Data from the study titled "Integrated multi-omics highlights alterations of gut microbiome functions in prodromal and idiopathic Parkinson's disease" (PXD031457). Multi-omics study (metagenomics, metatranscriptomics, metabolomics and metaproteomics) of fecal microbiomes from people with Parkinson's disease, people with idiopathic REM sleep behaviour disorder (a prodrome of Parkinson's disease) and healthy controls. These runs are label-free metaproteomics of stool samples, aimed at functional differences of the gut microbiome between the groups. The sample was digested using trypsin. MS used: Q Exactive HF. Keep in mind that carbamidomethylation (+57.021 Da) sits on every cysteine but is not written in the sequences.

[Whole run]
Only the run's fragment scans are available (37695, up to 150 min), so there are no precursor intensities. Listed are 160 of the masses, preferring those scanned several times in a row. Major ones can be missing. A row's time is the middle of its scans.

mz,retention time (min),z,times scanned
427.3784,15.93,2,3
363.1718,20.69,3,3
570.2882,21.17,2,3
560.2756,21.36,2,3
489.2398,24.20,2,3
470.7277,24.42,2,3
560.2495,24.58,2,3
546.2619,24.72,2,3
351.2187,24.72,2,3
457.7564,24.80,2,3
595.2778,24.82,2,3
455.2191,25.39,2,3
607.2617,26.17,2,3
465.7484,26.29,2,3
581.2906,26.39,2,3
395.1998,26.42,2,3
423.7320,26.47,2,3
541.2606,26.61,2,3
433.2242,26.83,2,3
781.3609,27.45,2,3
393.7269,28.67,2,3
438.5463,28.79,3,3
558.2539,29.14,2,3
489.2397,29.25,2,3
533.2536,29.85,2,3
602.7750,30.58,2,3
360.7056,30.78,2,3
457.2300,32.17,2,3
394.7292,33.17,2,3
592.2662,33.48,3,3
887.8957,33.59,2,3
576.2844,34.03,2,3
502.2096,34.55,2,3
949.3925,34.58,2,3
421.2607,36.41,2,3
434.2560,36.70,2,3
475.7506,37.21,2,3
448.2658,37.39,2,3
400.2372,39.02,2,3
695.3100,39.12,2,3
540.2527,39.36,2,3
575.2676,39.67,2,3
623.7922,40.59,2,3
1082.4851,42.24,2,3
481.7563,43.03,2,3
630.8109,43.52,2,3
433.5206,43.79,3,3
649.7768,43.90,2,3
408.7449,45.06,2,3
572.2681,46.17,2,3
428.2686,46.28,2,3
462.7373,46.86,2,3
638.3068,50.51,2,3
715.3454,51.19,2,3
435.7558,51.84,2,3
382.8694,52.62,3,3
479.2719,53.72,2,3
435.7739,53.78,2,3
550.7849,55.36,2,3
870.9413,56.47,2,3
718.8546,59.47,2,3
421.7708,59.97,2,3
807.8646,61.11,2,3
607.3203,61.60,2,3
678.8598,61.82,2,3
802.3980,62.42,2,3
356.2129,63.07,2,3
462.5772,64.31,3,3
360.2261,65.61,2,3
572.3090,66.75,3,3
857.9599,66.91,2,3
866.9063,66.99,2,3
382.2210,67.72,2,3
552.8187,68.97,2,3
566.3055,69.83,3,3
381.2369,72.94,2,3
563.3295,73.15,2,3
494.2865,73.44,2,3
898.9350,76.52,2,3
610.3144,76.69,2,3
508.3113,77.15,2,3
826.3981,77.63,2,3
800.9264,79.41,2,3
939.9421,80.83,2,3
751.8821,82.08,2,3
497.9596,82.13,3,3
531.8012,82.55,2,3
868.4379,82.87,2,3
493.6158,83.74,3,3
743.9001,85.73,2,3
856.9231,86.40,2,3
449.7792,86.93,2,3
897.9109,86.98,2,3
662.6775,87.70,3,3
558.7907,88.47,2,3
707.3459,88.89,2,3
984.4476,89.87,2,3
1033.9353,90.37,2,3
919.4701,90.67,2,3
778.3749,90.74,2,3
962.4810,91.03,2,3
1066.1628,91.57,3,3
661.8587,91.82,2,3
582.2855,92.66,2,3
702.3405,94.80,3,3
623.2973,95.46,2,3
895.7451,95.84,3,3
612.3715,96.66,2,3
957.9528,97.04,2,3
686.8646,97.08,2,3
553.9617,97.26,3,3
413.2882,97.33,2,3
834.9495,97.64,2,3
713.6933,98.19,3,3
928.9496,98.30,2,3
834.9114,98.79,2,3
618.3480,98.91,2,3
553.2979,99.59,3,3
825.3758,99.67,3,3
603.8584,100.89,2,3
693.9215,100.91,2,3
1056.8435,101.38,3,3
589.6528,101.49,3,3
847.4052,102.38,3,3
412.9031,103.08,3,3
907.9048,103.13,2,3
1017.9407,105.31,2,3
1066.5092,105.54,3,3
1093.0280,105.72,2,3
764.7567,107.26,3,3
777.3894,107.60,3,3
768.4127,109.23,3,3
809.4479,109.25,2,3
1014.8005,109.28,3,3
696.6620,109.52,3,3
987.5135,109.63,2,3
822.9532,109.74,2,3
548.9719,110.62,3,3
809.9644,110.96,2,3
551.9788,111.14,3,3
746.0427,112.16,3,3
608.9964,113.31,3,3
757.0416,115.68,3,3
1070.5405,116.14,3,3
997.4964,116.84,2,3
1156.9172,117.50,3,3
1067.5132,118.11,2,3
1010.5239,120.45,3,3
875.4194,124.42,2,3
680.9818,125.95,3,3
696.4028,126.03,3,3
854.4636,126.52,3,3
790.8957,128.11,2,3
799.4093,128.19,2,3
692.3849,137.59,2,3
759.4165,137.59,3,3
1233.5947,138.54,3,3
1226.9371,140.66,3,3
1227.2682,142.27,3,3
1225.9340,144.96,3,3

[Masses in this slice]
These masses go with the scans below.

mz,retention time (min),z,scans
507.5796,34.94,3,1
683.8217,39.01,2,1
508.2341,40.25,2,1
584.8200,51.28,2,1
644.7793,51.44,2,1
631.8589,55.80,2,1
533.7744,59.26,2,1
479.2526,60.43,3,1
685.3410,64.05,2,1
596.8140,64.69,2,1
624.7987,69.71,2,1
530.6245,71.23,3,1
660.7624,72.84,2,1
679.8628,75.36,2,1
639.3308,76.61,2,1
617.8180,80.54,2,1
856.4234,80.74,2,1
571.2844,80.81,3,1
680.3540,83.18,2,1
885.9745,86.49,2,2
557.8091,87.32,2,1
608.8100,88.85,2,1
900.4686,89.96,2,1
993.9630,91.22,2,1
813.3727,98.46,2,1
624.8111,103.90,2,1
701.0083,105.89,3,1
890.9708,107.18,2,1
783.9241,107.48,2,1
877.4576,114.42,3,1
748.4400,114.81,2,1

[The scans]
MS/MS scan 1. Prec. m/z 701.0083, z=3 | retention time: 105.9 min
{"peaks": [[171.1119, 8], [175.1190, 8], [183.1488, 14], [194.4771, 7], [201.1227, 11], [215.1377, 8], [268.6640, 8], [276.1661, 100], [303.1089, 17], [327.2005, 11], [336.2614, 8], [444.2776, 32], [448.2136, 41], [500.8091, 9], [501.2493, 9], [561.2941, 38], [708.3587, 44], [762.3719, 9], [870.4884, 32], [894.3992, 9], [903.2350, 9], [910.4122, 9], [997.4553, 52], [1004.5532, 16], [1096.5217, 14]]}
Potential peptides: {"GVLGYTEDAVVSSDFLGDTR": "90%"}
Explained peaks: 276.17: y2+; 997.46: y9+; 708.36: y6+; 448.21: y4+; 561.29: y5+; 1096.52: y10+; 327.20: b4+; 910.41: y8+; 175.12: y1+; 171.11: int(LG)

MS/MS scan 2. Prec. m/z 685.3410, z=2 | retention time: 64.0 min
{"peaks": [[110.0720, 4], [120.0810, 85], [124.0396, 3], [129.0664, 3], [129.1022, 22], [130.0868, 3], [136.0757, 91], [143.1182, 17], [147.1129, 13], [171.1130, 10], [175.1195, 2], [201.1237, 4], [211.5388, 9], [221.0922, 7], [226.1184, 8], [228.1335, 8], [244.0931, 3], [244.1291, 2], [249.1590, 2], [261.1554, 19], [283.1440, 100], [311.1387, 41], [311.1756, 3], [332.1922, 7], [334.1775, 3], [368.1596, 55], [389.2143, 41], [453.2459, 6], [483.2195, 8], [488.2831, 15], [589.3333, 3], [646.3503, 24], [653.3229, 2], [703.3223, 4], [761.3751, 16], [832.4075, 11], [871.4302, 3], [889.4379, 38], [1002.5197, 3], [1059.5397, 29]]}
Potential peptides: {"FYGLGADGTVGANK": "99%"}
Explained peaks: 283.14: a2+; 136.08: imm Y; 120.08: imm F; 368.16: b3+; 311.14: b2+; 389.21: y4+; 889.44: y10+; 1059.54: y12+; 646.35: y7+; 129.10: y1-H2O+; 261.16: y2+; 143.12: int(GL-CO); 761.38: y8+; 488.28: y5+; 147.11: y1+; 832.41: y9+; 171.11: int(GL); 228.13: int(GLG); 221.09: int(YG); 332.19: y3+; 201.12: int(TV); 1002.52: y11+; 129.07: int(GA); 871.43: y10-H2O+; 589.33: y6+; 130.09: y1-NH3+; 334.18: int(YGL); 244.09: int(GAD); 244.13: y2-NH3+

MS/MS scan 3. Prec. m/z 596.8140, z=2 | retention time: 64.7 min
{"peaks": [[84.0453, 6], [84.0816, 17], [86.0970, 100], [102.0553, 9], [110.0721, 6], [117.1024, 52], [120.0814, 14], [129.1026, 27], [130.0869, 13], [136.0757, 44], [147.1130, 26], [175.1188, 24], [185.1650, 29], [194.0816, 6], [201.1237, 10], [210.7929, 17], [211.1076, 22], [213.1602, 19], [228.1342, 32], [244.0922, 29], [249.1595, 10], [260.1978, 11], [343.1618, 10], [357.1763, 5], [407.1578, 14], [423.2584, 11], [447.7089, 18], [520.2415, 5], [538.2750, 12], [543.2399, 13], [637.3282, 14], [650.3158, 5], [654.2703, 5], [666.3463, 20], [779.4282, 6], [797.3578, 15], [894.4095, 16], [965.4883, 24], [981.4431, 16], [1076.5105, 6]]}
Potential peptides: {"VQDAINEYIK": "99%"}
Explained peaks: 86.10: imm L/I; 136.08: imm Y; 228.13: b2+; 244.09: int(QD); 129.10: y1-H2O+; 147.11: y1+; 965.49: y8+; 211.11: b2-NH3+; 666.35: y5+; 84.08: imm K-NH3; 407.16: int(NEY); 130.09: y1-NH3+; 538.28: y9-H2O++; 423.26: y3+; 260.20: y2+; 343.16: b3+; 102.06: imm E; 84.05: imm E-H2O; 779.43: y6+; 520.24: int(INEY); 357.18: int(INE)

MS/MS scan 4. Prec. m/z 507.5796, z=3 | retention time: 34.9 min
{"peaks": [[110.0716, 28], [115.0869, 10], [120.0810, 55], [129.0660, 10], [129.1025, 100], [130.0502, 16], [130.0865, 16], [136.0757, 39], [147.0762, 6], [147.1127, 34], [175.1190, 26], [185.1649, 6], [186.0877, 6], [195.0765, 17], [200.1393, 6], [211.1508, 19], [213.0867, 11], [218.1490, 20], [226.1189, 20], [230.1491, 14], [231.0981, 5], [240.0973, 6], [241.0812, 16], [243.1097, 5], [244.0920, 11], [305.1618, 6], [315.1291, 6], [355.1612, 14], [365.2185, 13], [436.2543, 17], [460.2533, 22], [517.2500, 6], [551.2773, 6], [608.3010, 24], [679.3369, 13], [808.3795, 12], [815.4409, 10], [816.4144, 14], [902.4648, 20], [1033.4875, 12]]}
Potential peptides: {"EETKPQEAGDAFAK": "99%"}
Explained peaks: 129.10: y1-H2O+; 120.08: imm F; 147.11: y1+; 608.30: y6+; 218.15: y2+; 436.25: y4+; 241.08: b2-H2O+; 130.09: y1-NH3+; 355.16: int(PQE); 679.34: y7+; 365.22: y3+; 808.38: y8+; 1033.49: y10+; 244.09: int(AGD); 315.13: int(AGDA); 551.28: y5+; 517.25: y10++; 200.14: y2-H2O+; 231.10: a2+

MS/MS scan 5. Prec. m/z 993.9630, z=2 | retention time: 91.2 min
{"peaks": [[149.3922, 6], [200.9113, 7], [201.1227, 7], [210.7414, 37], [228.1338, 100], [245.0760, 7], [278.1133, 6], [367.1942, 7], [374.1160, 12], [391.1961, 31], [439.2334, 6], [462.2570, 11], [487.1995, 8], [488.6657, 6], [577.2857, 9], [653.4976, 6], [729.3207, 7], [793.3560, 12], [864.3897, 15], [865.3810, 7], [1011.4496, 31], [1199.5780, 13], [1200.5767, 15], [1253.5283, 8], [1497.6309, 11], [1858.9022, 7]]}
Potential peptides: {"LNYVDEEIFATDDTVDK": "99%"}
Explained peaks: 228.13: b2+; 1011.45: y9+; 391.20: b3+; 864.39: y8+; 793.36: y7+; 374.12: int(DEE); 462.26: y4+; 1497.63: y13+; 577.29: y5+; 487.20: int(DEEI); 245.08: int(DE); 201.12: int(TV); 278.11: int(NY)

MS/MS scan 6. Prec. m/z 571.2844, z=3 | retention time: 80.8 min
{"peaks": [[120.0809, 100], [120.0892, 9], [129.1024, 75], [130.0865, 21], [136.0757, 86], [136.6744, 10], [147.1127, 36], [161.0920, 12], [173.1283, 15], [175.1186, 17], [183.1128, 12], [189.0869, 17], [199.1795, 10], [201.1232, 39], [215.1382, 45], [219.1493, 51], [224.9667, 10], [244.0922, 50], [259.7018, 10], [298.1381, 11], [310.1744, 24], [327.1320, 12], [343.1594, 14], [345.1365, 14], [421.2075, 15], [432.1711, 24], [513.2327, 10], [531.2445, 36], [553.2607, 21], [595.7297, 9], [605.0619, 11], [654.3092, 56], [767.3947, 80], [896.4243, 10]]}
Potential peptides: {"STNEVVDTVLTDQYK": "99%"}
Explained peaks: 136.08: imm Y; 767.39: y6+; 129.10: y1-H2O+; 654.31: y5+; 244.09: int(NE); 215.14: int(LT); 201.12: int(TV); 531.24: b5+; 147.11: y1+; 432.17: b4+; 310.17: y2+; 130.09: y1-NH3+; 553.26: y4+; 189.09: b2+; 173.13: int(TV-CO); 421.21: y3-NH3+; 343.16: int(NEV); 161.09: a2+; 183.11: int(TV-H2O); 513.23: b5-H2O+

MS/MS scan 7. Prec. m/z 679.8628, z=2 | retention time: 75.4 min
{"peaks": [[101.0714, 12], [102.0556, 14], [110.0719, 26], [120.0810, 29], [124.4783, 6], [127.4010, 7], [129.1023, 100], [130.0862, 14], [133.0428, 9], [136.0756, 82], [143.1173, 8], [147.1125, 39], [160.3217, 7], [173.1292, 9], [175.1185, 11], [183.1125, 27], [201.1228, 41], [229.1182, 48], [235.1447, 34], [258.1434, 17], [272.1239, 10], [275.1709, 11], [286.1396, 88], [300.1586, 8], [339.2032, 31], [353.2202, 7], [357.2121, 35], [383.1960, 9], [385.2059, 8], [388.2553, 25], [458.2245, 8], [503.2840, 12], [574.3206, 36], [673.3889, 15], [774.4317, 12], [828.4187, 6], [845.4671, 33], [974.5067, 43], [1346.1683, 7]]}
Potential peptides: {"LDGVEATVADLQK": "99%"}
Explained peaks: 129.10: y1-H2O+; 286.14: b3+; 229.12: b2+; 974.51: y9+; 201.12: a2+; 147.11: y1+; 574.32: y5+; 357.21: a4+; 845.47: y8+; 388.26: y3+; 258.14: a3+; 673.39: y6+; 130.09: y1-NH3+; 102.06: imm E; 101.07: imm Q; 503.28: y4+; 774.43: y7+; 275.17: y2+; 272.12: int(DGV); 385.21: b4+

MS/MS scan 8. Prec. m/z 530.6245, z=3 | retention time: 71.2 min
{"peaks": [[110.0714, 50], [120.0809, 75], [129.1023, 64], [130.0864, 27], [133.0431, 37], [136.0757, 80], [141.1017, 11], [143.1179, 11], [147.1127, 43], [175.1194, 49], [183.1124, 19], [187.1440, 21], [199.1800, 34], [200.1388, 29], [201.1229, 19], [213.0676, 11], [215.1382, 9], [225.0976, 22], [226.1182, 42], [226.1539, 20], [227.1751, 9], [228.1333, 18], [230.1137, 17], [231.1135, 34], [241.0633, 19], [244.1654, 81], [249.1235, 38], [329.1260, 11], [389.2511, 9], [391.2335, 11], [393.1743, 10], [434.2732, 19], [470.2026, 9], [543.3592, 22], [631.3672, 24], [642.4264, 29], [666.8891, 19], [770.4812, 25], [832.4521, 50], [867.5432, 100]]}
Potential peptides: {"CPAGISHPQVALLAR": "99%"}
Explained peaks: 867.54: y8+; 110.07: imm H; 175.12: y1+; 226.12: int(PAG); 133.04: a1+; 642.43: y6+; 770.48: y7+; 631.37: y12++; 543.36: y5+; 434.27: y8++; 666.89: y13++; 329.13: b3+

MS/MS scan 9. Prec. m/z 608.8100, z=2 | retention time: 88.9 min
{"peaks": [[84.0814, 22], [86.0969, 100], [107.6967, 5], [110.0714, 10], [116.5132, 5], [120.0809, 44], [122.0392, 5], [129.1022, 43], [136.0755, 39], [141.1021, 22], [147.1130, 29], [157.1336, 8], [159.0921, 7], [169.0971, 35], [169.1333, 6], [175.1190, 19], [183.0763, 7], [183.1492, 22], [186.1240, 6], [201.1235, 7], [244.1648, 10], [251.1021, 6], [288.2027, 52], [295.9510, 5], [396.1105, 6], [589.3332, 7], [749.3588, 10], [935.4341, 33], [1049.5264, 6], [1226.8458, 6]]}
Potential peptides: {"APLWCSVDLR": "65%", "APIWCSVDLR": "35%"}
I/L variants: identical fragment masses.
Explained peaks, assuming the first: 86.10: imm L/I; 288.20: y2+; 169.10: b2+; 935.43: y7+; 141.10: a2+; 175.12: y1+; 749.36: y6+; 589.33: y5+; 159.09: imm W

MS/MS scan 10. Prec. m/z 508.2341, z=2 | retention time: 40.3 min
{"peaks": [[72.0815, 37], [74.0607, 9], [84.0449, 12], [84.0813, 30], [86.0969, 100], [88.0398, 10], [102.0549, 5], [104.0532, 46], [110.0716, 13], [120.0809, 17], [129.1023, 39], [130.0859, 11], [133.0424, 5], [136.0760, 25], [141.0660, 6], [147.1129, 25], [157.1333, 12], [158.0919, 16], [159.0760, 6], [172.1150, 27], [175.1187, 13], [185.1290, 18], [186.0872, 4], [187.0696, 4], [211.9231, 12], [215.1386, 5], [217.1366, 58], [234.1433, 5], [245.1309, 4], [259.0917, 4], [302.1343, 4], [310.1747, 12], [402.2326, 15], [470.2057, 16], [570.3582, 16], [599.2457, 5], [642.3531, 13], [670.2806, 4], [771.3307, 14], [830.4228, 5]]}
Potential peptides: {"MLTAECYK": "99%"}
Explained peaks: 86.10: imm L/I; 217.14: a2+; 104.05: imm M; 129.10: y1-H2O+; 84.08: imm K-NH3; 136.08: imm Y; 147.11: y1+; 470.21: y3+; 771.33: y6+; 84.04: imm E-H2O; 310.17: y2+; 130.09: y1-NH3+; 74.06: imm T; 215.14: int(LT); 599.25: y4+; 102.05: imm E; 133.04: imm C(cam); 670.28: y5+; 302.13: int(TAE); 245.13: b2+

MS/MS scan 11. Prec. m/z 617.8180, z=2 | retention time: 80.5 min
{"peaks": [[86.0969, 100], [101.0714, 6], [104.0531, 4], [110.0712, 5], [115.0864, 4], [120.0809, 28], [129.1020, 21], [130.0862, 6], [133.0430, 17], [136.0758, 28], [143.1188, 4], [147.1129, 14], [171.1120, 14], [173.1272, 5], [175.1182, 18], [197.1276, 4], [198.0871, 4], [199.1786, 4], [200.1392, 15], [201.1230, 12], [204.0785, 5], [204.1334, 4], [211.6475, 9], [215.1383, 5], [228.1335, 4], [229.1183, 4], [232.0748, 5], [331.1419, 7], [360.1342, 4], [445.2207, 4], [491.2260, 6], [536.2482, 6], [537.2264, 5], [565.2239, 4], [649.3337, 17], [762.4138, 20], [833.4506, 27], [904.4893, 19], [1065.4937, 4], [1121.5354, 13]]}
Potential peptides: {"IGCAALLETMR": "99%"}
Explained peaks: 86.10: imm L/I; 833.45: y7+; 762.41: y6+; 904.49: y8+; 175.12: y1+; 133.04: imm C(cam); 649.33: y5+; 171.11: b2+; 1121.54: y10+; 331.14: b3+; 536.25: y4+; 232.07: int(CA); 204.08: int(CA-CO); 360.13: int(GCAA); 143.12: a2+; 104.05: imm M

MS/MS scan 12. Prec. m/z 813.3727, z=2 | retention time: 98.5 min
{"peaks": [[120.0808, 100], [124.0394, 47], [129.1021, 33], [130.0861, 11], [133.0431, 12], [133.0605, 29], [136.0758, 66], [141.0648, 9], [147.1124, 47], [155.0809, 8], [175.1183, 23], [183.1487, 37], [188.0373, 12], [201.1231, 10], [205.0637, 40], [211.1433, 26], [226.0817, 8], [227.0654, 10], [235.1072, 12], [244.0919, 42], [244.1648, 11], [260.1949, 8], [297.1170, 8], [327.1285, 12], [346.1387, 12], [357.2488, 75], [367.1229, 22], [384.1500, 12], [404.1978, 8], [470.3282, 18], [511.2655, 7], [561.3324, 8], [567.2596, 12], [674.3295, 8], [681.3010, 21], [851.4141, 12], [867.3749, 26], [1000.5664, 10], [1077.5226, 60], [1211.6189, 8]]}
Potential peptides: {"DQTGFPLWNYCPK": "99%"}
Explained peaks: 120.08: imm F; 136.08: imm Y; 1077.52: y8+; 147.11: y1+; 244.09: b2+; 183.15: int(PL-CO); 129.10: y1-H2O+; 867.37: y6+; 211.14: int(PL); 681.30: y5+; 327.13: b3-H2O+; 133.04: imm C(cam); 384.15: b4-H2O+; 567.26: y4+; 244.16: y2+; 130.09: y1-NH3+; 227.07: b2-NH3+; 404.20: y3+; 226.08: b2-H2O+; 674.33: int(PLWNY); 511.27: int(PLWN)

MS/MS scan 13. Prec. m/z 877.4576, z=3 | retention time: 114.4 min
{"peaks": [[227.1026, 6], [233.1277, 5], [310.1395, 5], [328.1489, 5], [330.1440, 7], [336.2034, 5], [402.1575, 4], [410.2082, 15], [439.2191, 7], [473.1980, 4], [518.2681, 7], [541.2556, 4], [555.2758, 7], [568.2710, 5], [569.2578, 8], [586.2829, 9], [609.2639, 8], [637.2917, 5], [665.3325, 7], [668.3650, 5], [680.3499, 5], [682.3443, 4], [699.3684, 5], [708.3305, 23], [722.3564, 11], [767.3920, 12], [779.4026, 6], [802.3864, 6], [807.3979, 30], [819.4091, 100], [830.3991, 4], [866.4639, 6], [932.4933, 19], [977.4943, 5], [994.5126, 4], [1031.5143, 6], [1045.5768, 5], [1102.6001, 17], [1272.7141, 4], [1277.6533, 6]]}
Potential peptides: {"IASENAIFGQPETGLGIIPGFGGTQR": "90%"}
Explained peaks: 819.41: y8+; 932.49: y9+; 1102.60: y11+; 410.21: y8++; 722.36: y7+; 586.28: b6+; 569.26: b6-NH3+; 518.27: y5+; 555.28: int(PETGLG); 665.33: y6+; 802.39: y8-NH3+; 227.10: int(PE); 1031.51: b10+; 699.37: b7+; 568.27: b6-H2O+; 310.14: int(PET-H2O); 1045.58: y10+; 328.15: int(PET); 682.34: b7-NH3+; 1272.71: y13+

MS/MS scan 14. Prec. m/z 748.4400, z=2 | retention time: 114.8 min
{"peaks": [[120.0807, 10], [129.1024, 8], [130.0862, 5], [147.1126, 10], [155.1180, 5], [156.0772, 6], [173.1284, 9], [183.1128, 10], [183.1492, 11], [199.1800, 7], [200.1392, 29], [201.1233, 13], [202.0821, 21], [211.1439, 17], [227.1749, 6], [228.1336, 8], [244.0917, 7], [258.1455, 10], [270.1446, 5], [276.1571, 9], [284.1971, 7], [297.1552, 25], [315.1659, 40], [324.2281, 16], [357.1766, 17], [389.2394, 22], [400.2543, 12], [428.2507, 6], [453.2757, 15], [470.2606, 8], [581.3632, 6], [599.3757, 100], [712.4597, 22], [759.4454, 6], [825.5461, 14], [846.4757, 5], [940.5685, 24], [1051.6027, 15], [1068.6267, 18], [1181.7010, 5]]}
Potential peptides: {"ISNIQDILPLLEK": "99%"}
Explained peaks: 599.38: y5+; 315.17: b3+; 200.14: int(NI-CO); 297.16: b3-H2O+; 940.57: y8+; 712.46: y6+; 389.24: y3+; 202.08: int(SN); 1068.63: y9+; 357.18: int(IQD); 211.14: int(LP); 324.23: int(ILP); 1051.60: y9-NH3+; 825.55: y7+; 201.12: b2+; 400.25: a4+; 183.15: int(LP-CO); 183.11: b2-H2O+; 147.11: y1+; 258.15: y2-H2O+; 173.13: a2+; 276.16: y2+; 129.10: y1-H2O+; 470.26: int(IQDI); 228.13: int(NI); 244.09: int(QD); 199.18: int(IL-CO); 227.17: int(IL); 581.36: y5-H2O+; 428.25: b4+; 130.09: y1-NH3+

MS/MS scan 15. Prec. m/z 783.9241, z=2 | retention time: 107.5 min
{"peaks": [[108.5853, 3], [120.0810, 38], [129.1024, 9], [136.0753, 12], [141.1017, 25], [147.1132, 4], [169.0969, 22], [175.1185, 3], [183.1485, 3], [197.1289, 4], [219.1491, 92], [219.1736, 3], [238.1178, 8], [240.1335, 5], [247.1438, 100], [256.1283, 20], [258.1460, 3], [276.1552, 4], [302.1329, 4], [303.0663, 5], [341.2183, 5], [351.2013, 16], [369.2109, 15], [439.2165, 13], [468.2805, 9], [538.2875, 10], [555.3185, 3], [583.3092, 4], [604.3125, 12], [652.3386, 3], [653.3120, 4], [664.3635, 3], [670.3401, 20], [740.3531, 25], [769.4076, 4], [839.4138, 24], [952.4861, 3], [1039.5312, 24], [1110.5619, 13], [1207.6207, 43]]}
Potential peptides: {"VFIPASLVSDVYEK": "99%"}
Explained peaks: 247.14: b2+; 219.15: a2+; 1207.62: y11+; 120.08: imm F; 141.10: int(PA-CO); 740.35: y6+; 839.41: y7+; 1039.53: y9+; 169.10: int(PA); 256.13: int(PAS); 369.21: int(IPAS); 439.22: y3+; 1110.56: y10+; 604.31: y11++; 136.08: imm Y; 538.29: y4+; 468.28: int(PASLV); 129.10: y1-H2O+; 238.12: int(PAS-H2O); 302.13: int(VSD); 653.31: y5+; 147.11: y1+; 276.16: y2+; 258.15: y2-H2O+; 652.34: y12-NH3++

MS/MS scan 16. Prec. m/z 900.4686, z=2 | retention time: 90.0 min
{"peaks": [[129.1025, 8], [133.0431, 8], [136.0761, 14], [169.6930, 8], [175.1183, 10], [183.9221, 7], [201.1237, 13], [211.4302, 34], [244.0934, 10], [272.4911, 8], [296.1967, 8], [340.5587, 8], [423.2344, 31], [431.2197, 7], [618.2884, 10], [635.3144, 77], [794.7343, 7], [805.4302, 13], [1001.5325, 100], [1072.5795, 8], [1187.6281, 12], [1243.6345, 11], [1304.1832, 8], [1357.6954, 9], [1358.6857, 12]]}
Potential peptides: {"LSIENGNAPVAVPDFTR": "99%"}
Explained peaks: 1001.53: y9+; 635.31: y5+; 423.23: y3+; 805.43: y7+; 201.12: b2+; 1243.63: y12+; 244.09: int(EN); 618.29: y5-NH3+; 175.12: y1+; 1357.70: y13+; 1072.58: y10+; 296.20: b3-H2O+

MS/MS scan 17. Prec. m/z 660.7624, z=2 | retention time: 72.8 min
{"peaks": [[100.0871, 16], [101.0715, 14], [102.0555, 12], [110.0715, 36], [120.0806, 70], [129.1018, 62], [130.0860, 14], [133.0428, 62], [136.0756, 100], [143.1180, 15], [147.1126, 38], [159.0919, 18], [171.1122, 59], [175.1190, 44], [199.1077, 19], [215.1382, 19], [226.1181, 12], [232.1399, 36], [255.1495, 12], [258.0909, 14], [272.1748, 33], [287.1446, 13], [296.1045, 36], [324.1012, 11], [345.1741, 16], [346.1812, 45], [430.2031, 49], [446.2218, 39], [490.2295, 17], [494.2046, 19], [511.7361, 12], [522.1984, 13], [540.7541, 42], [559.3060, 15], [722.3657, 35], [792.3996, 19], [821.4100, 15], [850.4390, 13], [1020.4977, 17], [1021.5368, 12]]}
Potential peptides: unidentified

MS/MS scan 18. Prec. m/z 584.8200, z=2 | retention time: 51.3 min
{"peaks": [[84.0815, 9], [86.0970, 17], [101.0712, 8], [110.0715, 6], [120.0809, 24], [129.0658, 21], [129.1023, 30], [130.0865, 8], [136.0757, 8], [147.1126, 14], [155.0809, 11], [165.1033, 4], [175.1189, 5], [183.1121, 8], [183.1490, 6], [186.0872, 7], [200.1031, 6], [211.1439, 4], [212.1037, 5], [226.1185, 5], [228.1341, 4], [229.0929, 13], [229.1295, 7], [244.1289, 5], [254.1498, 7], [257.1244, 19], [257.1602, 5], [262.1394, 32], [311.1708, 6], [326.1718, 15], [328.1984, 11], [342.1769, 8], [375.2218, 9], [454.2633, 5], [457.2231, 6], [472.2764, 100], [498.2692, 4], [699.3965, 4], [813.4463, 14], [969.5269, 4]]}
Potential peptides: {"AGAGVNNIPLDK": "80%", "AGAGVNNIPVEK": "15%"}
More than one peptide fits the precursor and some of the fragments.
Explained peaks, assuming the first: 472.28: y4+; 262.14: y2+; 129.10: y1-H2O+; 129.07: b2+; 257.12: b4+; 86.10: imm L/I; 326.17: int(PLD); 813.45: y7+; 147.11: y1+; 229.09: int(NN); 375.22: y3+; 84.08: imm K-NH3; 342.18: int(NNI); 130.09: y1-NH3+; 101.07: a2+; 229.13: a4+; 186.09: int(GAG); 200.10: b3+; 183.15: int(IP-CO); 244.13: y2-H2O+; 454.26: y4-H2O+; 699.40: y6+; 211.14: int(IP); 969.53: y9+; 228.13: int(NI)

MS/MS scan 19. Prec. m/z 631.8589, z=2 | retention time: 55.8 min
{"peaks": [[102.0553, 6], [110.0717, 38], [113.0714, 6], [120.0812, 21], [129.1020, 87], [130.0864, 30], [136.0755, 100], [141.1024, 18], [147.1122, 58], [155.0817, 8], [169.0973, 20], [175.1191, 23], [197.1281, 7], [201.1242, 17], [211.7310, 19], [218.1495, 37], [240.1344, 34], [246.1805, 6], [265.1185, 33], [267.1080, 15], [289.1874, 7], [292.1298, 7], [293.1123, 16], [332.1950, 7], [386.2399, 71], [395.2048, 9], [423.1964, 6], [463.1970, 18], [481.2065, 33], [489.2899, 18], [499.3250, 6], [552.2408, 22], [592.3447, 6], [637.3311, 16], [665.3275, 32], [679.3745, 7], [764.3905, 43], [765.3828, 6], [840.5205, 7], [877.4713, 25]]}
Potential peptides: {"VGEHELVIPAAK": "99%"}
Explained peaks: 129.10: a2+; 386.24: y4+; 147.11: y1+; 764.39: b7+; 110.07: imm H; 218.15: y2+; 240.13: int(PAA); 665.33: b6+; 130.09: y1-NH3+; 877.47: b8+; 552.24: b5+; 169.10: int(PA); 489.29: y9++; 141.10: int(PA-CO); 201.12: y2-NH3+; 637.33: a6+; 267.11: int(EH); 395.20: a4+; 289.19: y3+; 840.52: y8+; 423.20: b4+; 102.06: imm E; 499.33: y5+

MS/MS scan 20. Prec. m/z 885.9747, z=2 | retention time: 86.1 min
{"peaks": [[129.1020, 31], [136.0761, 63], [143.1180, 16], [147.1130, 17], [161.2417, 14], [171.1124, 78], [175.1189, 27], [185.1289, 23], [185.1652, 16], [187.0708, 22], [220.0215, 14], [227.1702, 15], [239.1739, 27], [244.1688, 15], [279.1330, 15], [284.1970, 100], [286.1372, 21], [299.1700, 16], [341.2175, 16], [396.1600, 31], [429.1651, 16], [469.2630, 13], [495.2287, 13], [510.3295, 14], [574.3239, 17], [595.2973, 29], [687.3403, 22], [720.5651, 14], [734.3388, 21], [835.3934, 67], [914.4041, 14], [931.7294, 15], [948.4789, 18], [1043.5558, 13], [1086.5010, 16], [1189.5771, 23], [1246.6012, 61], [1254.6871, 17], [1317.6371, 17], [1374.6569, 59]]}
Potential peptides: {"VAIIGSGPAGLTCAGDLAK": "99%"}
Explained peaks: 284.20: b3+; 171.11: b2+; 835.39: y8+; 1374.66: y15+; 129.10: y1-H2O+; 286.14: int(GDL); 734.34: y7+; 948.48: y9+; 574.32: y6+; 1317.64: y14+; 147.11: y1+; 143.12: a2+

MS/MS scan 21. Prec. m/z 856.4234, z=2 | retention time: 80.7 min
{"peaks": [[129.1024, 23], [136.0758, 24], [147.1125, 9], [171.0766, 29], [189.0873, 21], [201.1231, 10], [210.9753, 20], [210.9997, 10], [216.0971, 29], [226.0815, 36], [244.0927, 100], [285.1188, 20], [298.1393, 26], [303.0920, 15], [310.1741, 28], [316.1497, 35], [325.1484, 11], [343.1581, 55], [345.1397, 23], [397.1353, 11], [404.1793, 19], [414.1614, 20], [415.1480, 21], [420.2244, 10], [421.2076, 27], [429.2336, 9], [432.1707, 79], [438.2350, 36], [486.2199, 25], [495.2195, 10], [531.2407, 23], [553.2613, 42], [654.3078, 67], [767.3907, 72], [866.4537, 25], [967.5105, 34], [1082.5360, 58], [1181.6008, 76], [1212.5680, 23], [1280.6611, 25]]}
Same neutral mass as scan 6, at another charge and at about the same time. Recurring here: that scan's b2+, b4+, b5+, y1+, y2+, y4+, y5+ and y6+.
Potential peptides: {"STNEVVDTVLTDQYK": "99%"}
Explained peaks: 244.09: int(NE); 432.17: b4+; 1181.60: y10+; 767.39: y6+; 654.31: y5+; 1082.54: y9+; 343.16: int(NEV); 553.26: y4+; 438.24: y3+; 226.08: int(NE-H2O); 316.15: int(VDT); 967.51: y8+; 216.10: int(TN); 171.08: b2-H2O+; 310.17: y2+; 421.21: y3-NH3+; 298.14: int(VDT-H2O); 1280.66: y11+; 866.45: y7+; 136.08: imm Y; 129.10: y1-H2O+; 531.24: b5+; 345.14: int(TNE); 415.15: b4-NH3+; 189.09: b2+; 414.16: b4-H2O+; 285.12: b3-H2O+; 404.18: a4+; 325.15: int(NEV-H2O); 420.22: y3-H2O+; 201.12: int(TV); 429.23: int(DTVL); 147.11: y1+

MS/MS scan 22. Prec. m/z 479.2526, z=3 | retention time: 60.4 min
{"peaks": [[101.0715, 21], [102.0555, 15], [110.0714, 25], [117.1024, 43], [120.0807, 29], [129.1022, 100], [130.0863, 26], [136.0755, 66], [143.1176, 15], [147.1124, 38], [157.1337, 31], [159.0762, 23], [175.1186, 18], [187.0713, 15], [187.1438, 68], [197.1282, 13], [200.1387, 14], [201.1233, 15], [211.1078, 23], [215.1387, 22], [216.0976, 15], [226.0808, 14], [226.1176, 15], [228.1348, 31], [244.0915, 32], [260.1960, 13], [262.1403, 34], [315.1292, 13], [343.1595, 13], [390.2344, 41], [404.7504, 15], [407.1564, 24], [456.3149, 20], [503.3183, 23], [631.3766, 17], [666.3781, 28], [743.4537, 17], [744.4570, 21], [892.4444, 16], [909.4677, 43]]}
Against scan 3, this peptide measures about 243.12 Da heavier. The peaks in common include scan 3's b2+, b3+ and y1+. Moved by the same mass: that scan's y2+ to 503.32 (y4+ here), y3+ to 666.38 (y5+ here), y5+ to 909.47 (y7+ here).
Potential peptides: {"VQDAINEYIKDK": "99%"}
Explained peaks: 129.10: y1-H2O+; 136.08: imm Y; 909.47: y7+; 390.23: y3+; 147.11: y1+; 262.14: y2+; 228.13: b2+; 666.38: y5+; 130.09: y1-NH3+; 407.16: int(NEY); 503.32: y4+; 211.11: b2-NH3+; 101.07: imm Q; 892.44: y7-NH3+; 102.06: imm E; 200.14: a2+; 315.13: int(QDA); 343.16: b3+

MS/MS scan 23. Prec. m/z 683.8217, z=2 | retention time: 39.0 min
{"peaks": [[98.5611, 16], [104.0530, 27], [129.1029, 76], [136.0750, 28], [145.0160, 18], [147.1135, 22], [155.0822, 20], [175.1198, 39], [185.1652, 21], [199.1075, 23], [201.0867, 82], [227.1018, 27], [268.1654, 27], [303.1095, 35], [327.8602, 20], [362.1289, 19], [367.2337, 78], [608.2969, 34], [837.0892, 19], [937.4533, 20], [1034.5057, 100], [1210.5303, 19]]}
Potential peptides: {"EAMPETVSSSATR as its M+1 isotope": "90%"}
Explained peaks: 1034.51: y10+; 201.09: b2+; 175.12: y1+; 608.30: y6+; 104.05: imm M; 937.45: y9+

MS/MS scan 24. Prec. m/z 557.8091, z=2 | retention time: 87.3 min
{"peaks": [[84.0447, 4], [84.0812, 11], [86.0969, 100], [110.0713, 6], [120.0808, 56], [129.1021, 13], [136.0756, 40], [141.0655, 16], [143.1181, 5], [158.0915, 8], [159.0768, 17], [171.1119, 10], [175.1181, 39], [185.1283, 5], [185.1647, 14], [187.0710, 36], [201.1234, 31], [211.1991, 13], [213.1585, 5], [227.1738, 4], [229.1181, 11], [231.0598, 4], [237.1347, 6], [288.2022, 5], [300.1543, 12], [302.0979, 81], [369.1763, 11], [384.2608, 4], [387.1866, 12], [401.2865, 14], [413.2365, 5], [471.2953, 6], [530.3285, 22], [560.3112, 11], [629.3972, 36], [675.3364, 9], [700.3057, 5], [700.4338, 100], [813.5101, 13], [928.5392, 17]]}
Potential peptides: {"ADDIAVELLR": "99%"}
Explained peaks: 86.10: imm L/I; 700.43: y6+; 302.10: b3+; 175.12: y1+; 187.07: b2+; 629.40: y5+; 201.12: int(DI-CO); 530.33: y4+; 159.08: a2+; 928.54: y8+; 401.29: y3+; 813.51: y7+; 300.15: int(DIA); 229.12: int(DI); 171.11: int(AV); 158.09: y1-NH3+; 288.20: y2+; 185.13: int(IA); 143.12: int(AV-CO); 413.24: int(IAVE); 384.26: y3-NH3+; 231.06: int(DD); 84.04: imm E-H2O; 227.17: int(LL)

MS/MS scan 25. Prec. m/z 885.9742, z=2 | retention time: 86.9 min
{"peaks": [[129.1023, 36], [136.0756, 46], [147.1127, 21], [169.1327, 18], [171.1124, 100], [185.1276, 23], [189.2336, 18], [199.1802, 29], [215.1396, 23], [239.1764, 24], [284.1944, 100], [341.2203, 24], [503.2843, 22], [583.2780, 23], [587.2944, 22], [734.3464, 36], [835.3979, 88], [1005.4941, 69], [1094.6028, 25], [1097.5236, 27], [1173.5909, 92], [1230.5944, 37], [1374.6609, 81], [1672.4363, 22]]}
Same precursor as scan 20. Recurring here: that scan's b2+, b3+, y1+, y7+, y8+ and y15+.
Potential peptides: {"VAIIGSGPAGLTCAGDLAK": "99%"}
Explained peaks: 171.11: b2+; 284.19: b3+; 1173.59: y12+; 835.40: y8+; 1374.66: y15+; 1005.49: y10+; 1230.59: y13+; 734.35: y7+; 129.10: y1-H2O+; 215.14: int(LT); 185.13: int(AI); 503.28: y5+; 587.29: y12++; 147.11: y1+

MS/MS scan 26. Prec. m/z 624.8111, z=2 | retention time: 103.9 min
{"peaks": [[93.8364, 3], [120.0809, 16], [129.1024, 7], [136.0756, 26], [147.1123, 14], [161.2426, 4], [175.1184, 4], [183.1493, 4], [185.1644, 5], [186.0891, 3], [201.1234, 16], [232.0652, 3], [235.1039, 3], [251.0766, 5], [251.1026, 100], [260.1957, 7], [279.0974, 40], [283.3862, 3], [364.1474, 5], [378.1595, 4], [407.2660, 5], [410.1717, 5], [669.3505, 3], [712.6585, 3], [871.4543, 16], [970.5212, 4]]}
Potential peptides: {"DYVTTFDFLK": "99%"}
Explained peaks: 251.10: a2+; 279.10: b2+; 136.08: imm Y; 201.12: int(VT); 120.08: imm F; 871.45: y7+; 147.11: y1+; 129.10: y1-H2O+; 260.20: y2+; 364.15: int(TFD); 407.27: y3+; 410.17: int(FDF); 970.52: y8+; 378.16: b3+; 669.35: y5+

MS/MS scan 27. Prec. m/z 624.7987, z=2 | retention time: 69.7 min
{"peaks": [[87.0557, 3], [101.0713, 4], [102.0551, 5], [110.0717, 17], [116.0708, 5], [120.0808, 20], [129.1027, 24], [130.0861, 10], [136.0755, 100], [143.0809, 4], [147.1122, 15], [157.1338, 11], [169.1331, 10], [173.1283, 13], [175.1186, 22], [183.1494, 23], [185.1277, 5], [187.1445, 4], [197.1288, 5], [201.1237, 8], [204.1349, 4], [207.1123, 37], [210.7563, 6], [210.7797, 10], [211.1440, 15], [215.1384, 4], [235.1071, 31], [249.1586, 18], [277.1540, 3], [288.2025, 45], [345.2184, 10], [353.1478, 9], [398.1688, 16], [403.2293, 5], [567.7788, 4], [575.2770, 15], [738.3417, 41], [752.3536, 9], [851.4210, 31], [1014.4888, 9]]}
Potential peptides: {"AYYIYGDDLR": "99%"}
Explained peaks: 136.08: imm Y; 288.20: y2+; 738.34: y6+; 207.11: a2+; 235.11: b2+; 851.42: y7+; 175.12: y1+; 249.16: int(YI-CO); 398.17: b3+; 575.28: y5+; 1014.49: y8+; 403.23: y3+; 277.15: int(YI)

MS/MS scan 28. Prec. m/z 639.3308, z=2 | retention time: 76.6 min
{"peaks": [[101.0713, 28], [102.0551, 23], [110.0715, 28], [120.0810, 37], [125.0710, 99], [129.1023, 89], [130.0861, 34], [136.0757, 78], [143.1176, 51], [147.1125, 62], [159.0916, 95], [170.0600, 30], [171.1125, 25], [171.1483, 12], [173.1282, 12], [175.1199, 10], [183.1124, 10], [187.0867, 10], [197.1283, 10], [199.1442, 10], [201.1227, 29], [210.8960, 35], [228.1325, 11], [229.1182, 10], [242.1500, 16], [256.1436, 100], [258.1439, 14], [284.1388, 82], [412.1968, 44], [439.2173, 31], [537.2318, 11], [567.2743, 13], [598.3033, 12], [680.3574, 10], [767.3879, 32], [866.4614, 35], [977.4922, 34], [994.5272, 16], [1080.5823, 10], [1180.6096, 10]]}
Potential peptides: {"PWQVSLQYEK": "99%"}
Explained peaks: 256.14: a2+; 159.09: imm W; 129.10: y1-H2O+; 284.14: b2+; 136.08: imm Y; 147.11: y1+; 412.20: b3+; 866.46: y7+; 977.49: y8-NH3+; 130.09: y1-NH3+; 767.39: y6+; 439.22: y3+; 201.12: int(SL); 101.07: imm Q; 102.06: imm E; 242.15: int(LQ); 994.53: y8+; 258.14: y2-H2O+; 567.27: y4+; 173.13: int(SL-CO); 598.30: b5+; 228.13: int(QV); 183.11: int(SL-H2O); 680.36: y5+; 1180.61: y9+

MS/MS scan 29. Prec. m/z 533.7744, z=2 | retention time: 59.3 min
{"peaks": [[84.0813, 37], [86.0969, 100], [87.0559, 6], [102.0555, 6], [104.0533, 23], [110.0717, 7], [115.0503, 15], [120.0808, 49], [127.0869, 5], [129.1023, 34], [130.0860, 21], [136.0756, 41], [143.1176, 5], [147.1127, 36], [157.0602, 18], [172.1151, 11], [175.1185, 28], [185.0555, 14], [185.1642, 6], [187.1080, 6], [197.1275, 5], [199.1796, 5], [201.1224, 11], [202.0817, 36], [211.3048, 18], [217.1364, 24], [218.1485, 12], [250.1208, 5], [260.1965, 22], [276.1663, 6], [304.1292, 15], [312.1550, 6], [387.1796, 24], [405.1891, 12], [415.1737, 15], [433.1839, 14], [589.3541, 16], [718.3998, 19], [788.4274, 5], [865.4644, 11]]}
Potential peptides: {"SNFEETVLK": "99%"}
Explained peaks: 86.10: imm L/I; 120.08: imm F; 84.08: imm K-NH3; 202.08: b2+; 147.11: y1+; 129.10: y1-H2O+; 260.20: y2+; 130.09: y1-NH3+; 718.40: y6+; 589.35: y5+; 185.06: b2-NH3+; 201.12: int(TV); 865.46: y7+; 102.06: imm E; 87.06: imm N

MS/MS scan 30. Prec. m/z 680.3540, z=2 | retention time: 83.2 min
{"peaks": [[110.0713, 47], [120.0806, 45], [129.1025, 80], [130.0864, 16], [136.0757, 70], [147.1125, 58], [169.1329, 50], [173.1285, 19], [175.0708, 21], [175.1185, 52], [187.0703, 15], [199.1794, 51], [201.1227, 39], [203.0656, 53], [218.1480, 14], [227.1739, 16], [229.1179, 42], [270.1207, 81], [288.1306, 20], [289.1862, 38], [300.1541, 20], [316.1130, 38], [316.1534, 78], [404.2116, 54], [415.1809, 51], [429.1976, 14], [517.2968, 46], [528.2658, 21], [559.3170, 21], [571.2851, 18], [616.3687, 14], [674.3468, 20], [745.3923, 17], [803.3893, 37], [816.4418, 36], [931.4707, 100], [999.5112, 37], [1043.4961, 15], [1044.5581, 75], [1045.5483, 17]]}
Potential peptides: {"SDIIDAEVLDAAK": "99%"}
Explained peaks: 931.47: y9+; 129.10: y1-H2O+; 316.15: b3+; 1044.56: y10+; 147.11: y1+; 404.21: y4+; 203.07: b2+; 415.18: int(DAEV); 199.18: int(II-CO); 517.30: y5+; 229.12: int(DI); 201.12: y2-NH3+; 289.19: y3+; 316.11: int(DAE); 816.44: y8+; 175.07: a2+; 300.15: int(IDA); 130.09: y1-NH3+; 227.17: int(II); 187.07: int(DA); 616.37: y6+; 218.15: y2+; 429.20: int(IDAE)

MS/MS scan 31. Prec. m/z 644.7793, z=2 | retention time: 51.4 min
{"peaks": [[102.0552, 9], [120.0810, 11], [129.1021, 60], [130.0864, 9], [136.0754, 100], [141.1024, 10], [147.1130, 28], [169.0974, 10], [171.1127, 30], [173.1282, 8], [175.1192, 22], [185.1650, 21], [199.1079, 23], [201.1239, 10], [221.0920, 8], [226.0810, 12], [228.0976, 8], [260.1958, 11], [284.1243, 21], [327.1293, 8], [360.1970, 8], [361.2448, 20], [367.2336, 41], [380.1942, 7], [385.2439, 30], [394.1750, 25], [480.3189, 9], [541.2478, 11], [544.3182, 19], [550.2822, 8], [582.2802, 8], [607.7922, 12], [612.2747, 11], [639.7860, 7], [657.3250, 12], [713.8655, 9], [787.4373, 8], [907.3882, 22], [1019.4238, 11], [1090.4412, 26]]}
Potential peptides: {"TPADYEAFCSK": "99%"}
Explained peaks: 136.08: imm Y; 129.10: y1-H2O+; 171.11: a2+; 147.11: y1+; 1090.44: y9+; 394.18: y3+; 199.11: b2+; 284.12: int(PAD); 541.25: y4+; 612.27: y5+; 1019.42: y8+; 120.08: imm F; 130.09: y1-NH3+; 102.06: imm E

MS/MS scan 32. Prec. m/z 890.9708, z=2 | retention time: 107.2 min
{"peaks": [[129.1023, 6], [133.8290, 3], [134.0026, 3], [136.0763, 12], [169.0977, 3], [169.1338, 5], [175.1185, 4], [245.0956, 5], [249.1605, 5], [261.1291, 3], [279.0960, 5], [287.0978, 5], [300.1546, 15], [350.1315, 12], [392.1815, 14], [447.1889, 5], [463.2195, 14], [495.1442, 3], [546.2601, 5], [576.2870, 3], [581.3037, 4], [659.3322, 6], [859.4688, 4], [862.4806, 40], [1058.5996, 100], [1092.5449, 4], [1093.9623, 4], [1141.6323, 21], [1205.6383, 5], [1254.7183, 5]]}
Potential peptides: {"IYDALM(ox)PVPALSFATR": "90%"}
Explained peaks: 1058.60: y10+; 862.48: y8+; 1141.63: y11-CH4SO+; 300.15: int(DAL); 463.22: b4+; 392.18: b3+; 136.08: imm Y; 1254.72: y12-CH4SO+; 447.19: int(DALM(ox)); 1205.64: y11+; 245.10: int(M(ox)P); 279.10: int(YD); 249.16: a2+; 175.12: y1+; 581.30: y5+; 169.10: int(PA); 261.13: int(LM(ox))

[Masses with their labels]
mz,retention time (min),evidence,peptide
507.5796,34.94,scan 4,EETKPQEAGDAFAK
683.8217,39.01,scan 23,EAMPETVSSSATR as its M+1 isotope
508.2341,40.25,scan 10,MLTAECYK
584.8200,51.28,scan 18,AGAGVNNIPLDK (uncertain)
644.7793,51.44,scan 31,TPADYEAFCSK
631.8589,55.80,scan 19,VGEHELVIPAAK
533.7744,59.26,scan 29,SNFEETVLK
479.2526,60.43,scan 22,VQDAINEYIKDK
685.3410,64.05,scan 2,FYGLGADGTVGANK
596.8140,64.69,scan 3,VQDAINEYIK
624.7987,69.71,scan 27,AYYIYGDDLR
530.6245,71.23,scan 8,CPAGISHPQVALLAR
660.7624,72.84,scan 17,unlabelled
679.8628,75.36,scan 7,LDGVEATVADLQK
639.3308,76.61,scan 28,PWQVSLQYEK
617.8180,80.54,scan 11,IGCAALLETMR
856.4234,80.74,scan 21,STNEVVDTVLTDQYK
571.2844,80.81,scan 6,STNEVVDTVLTDQYK
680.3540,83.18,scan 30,SDIIDAEVLDAAK
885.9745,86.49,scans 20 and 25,VAIIGSGPAGLTCAGDLAK
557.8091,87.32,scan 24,ADDIAVELLR
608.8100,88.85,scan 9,APLWCSVDLR (I or L uncertain)
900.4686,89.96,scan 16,LSIENGNAPVAVPDFTR
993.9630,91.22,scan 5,LNYVDEEIFATDDTVDK
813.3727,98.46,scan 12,DQTGFPLWNYCPK
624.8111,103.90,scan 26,DYVTTFDFLK
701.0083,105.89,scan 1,GVLGYTEDAVVSSDFLGDTR
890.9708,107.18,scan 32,IYDALM(ox)PVPALSFATR
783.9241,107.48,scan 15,VFIPASLVSDVYEK
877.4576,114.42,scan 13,IASENAIFGQPETGLGIIPGFGGTQR
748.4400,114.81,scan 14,ISNIQDILPLLEK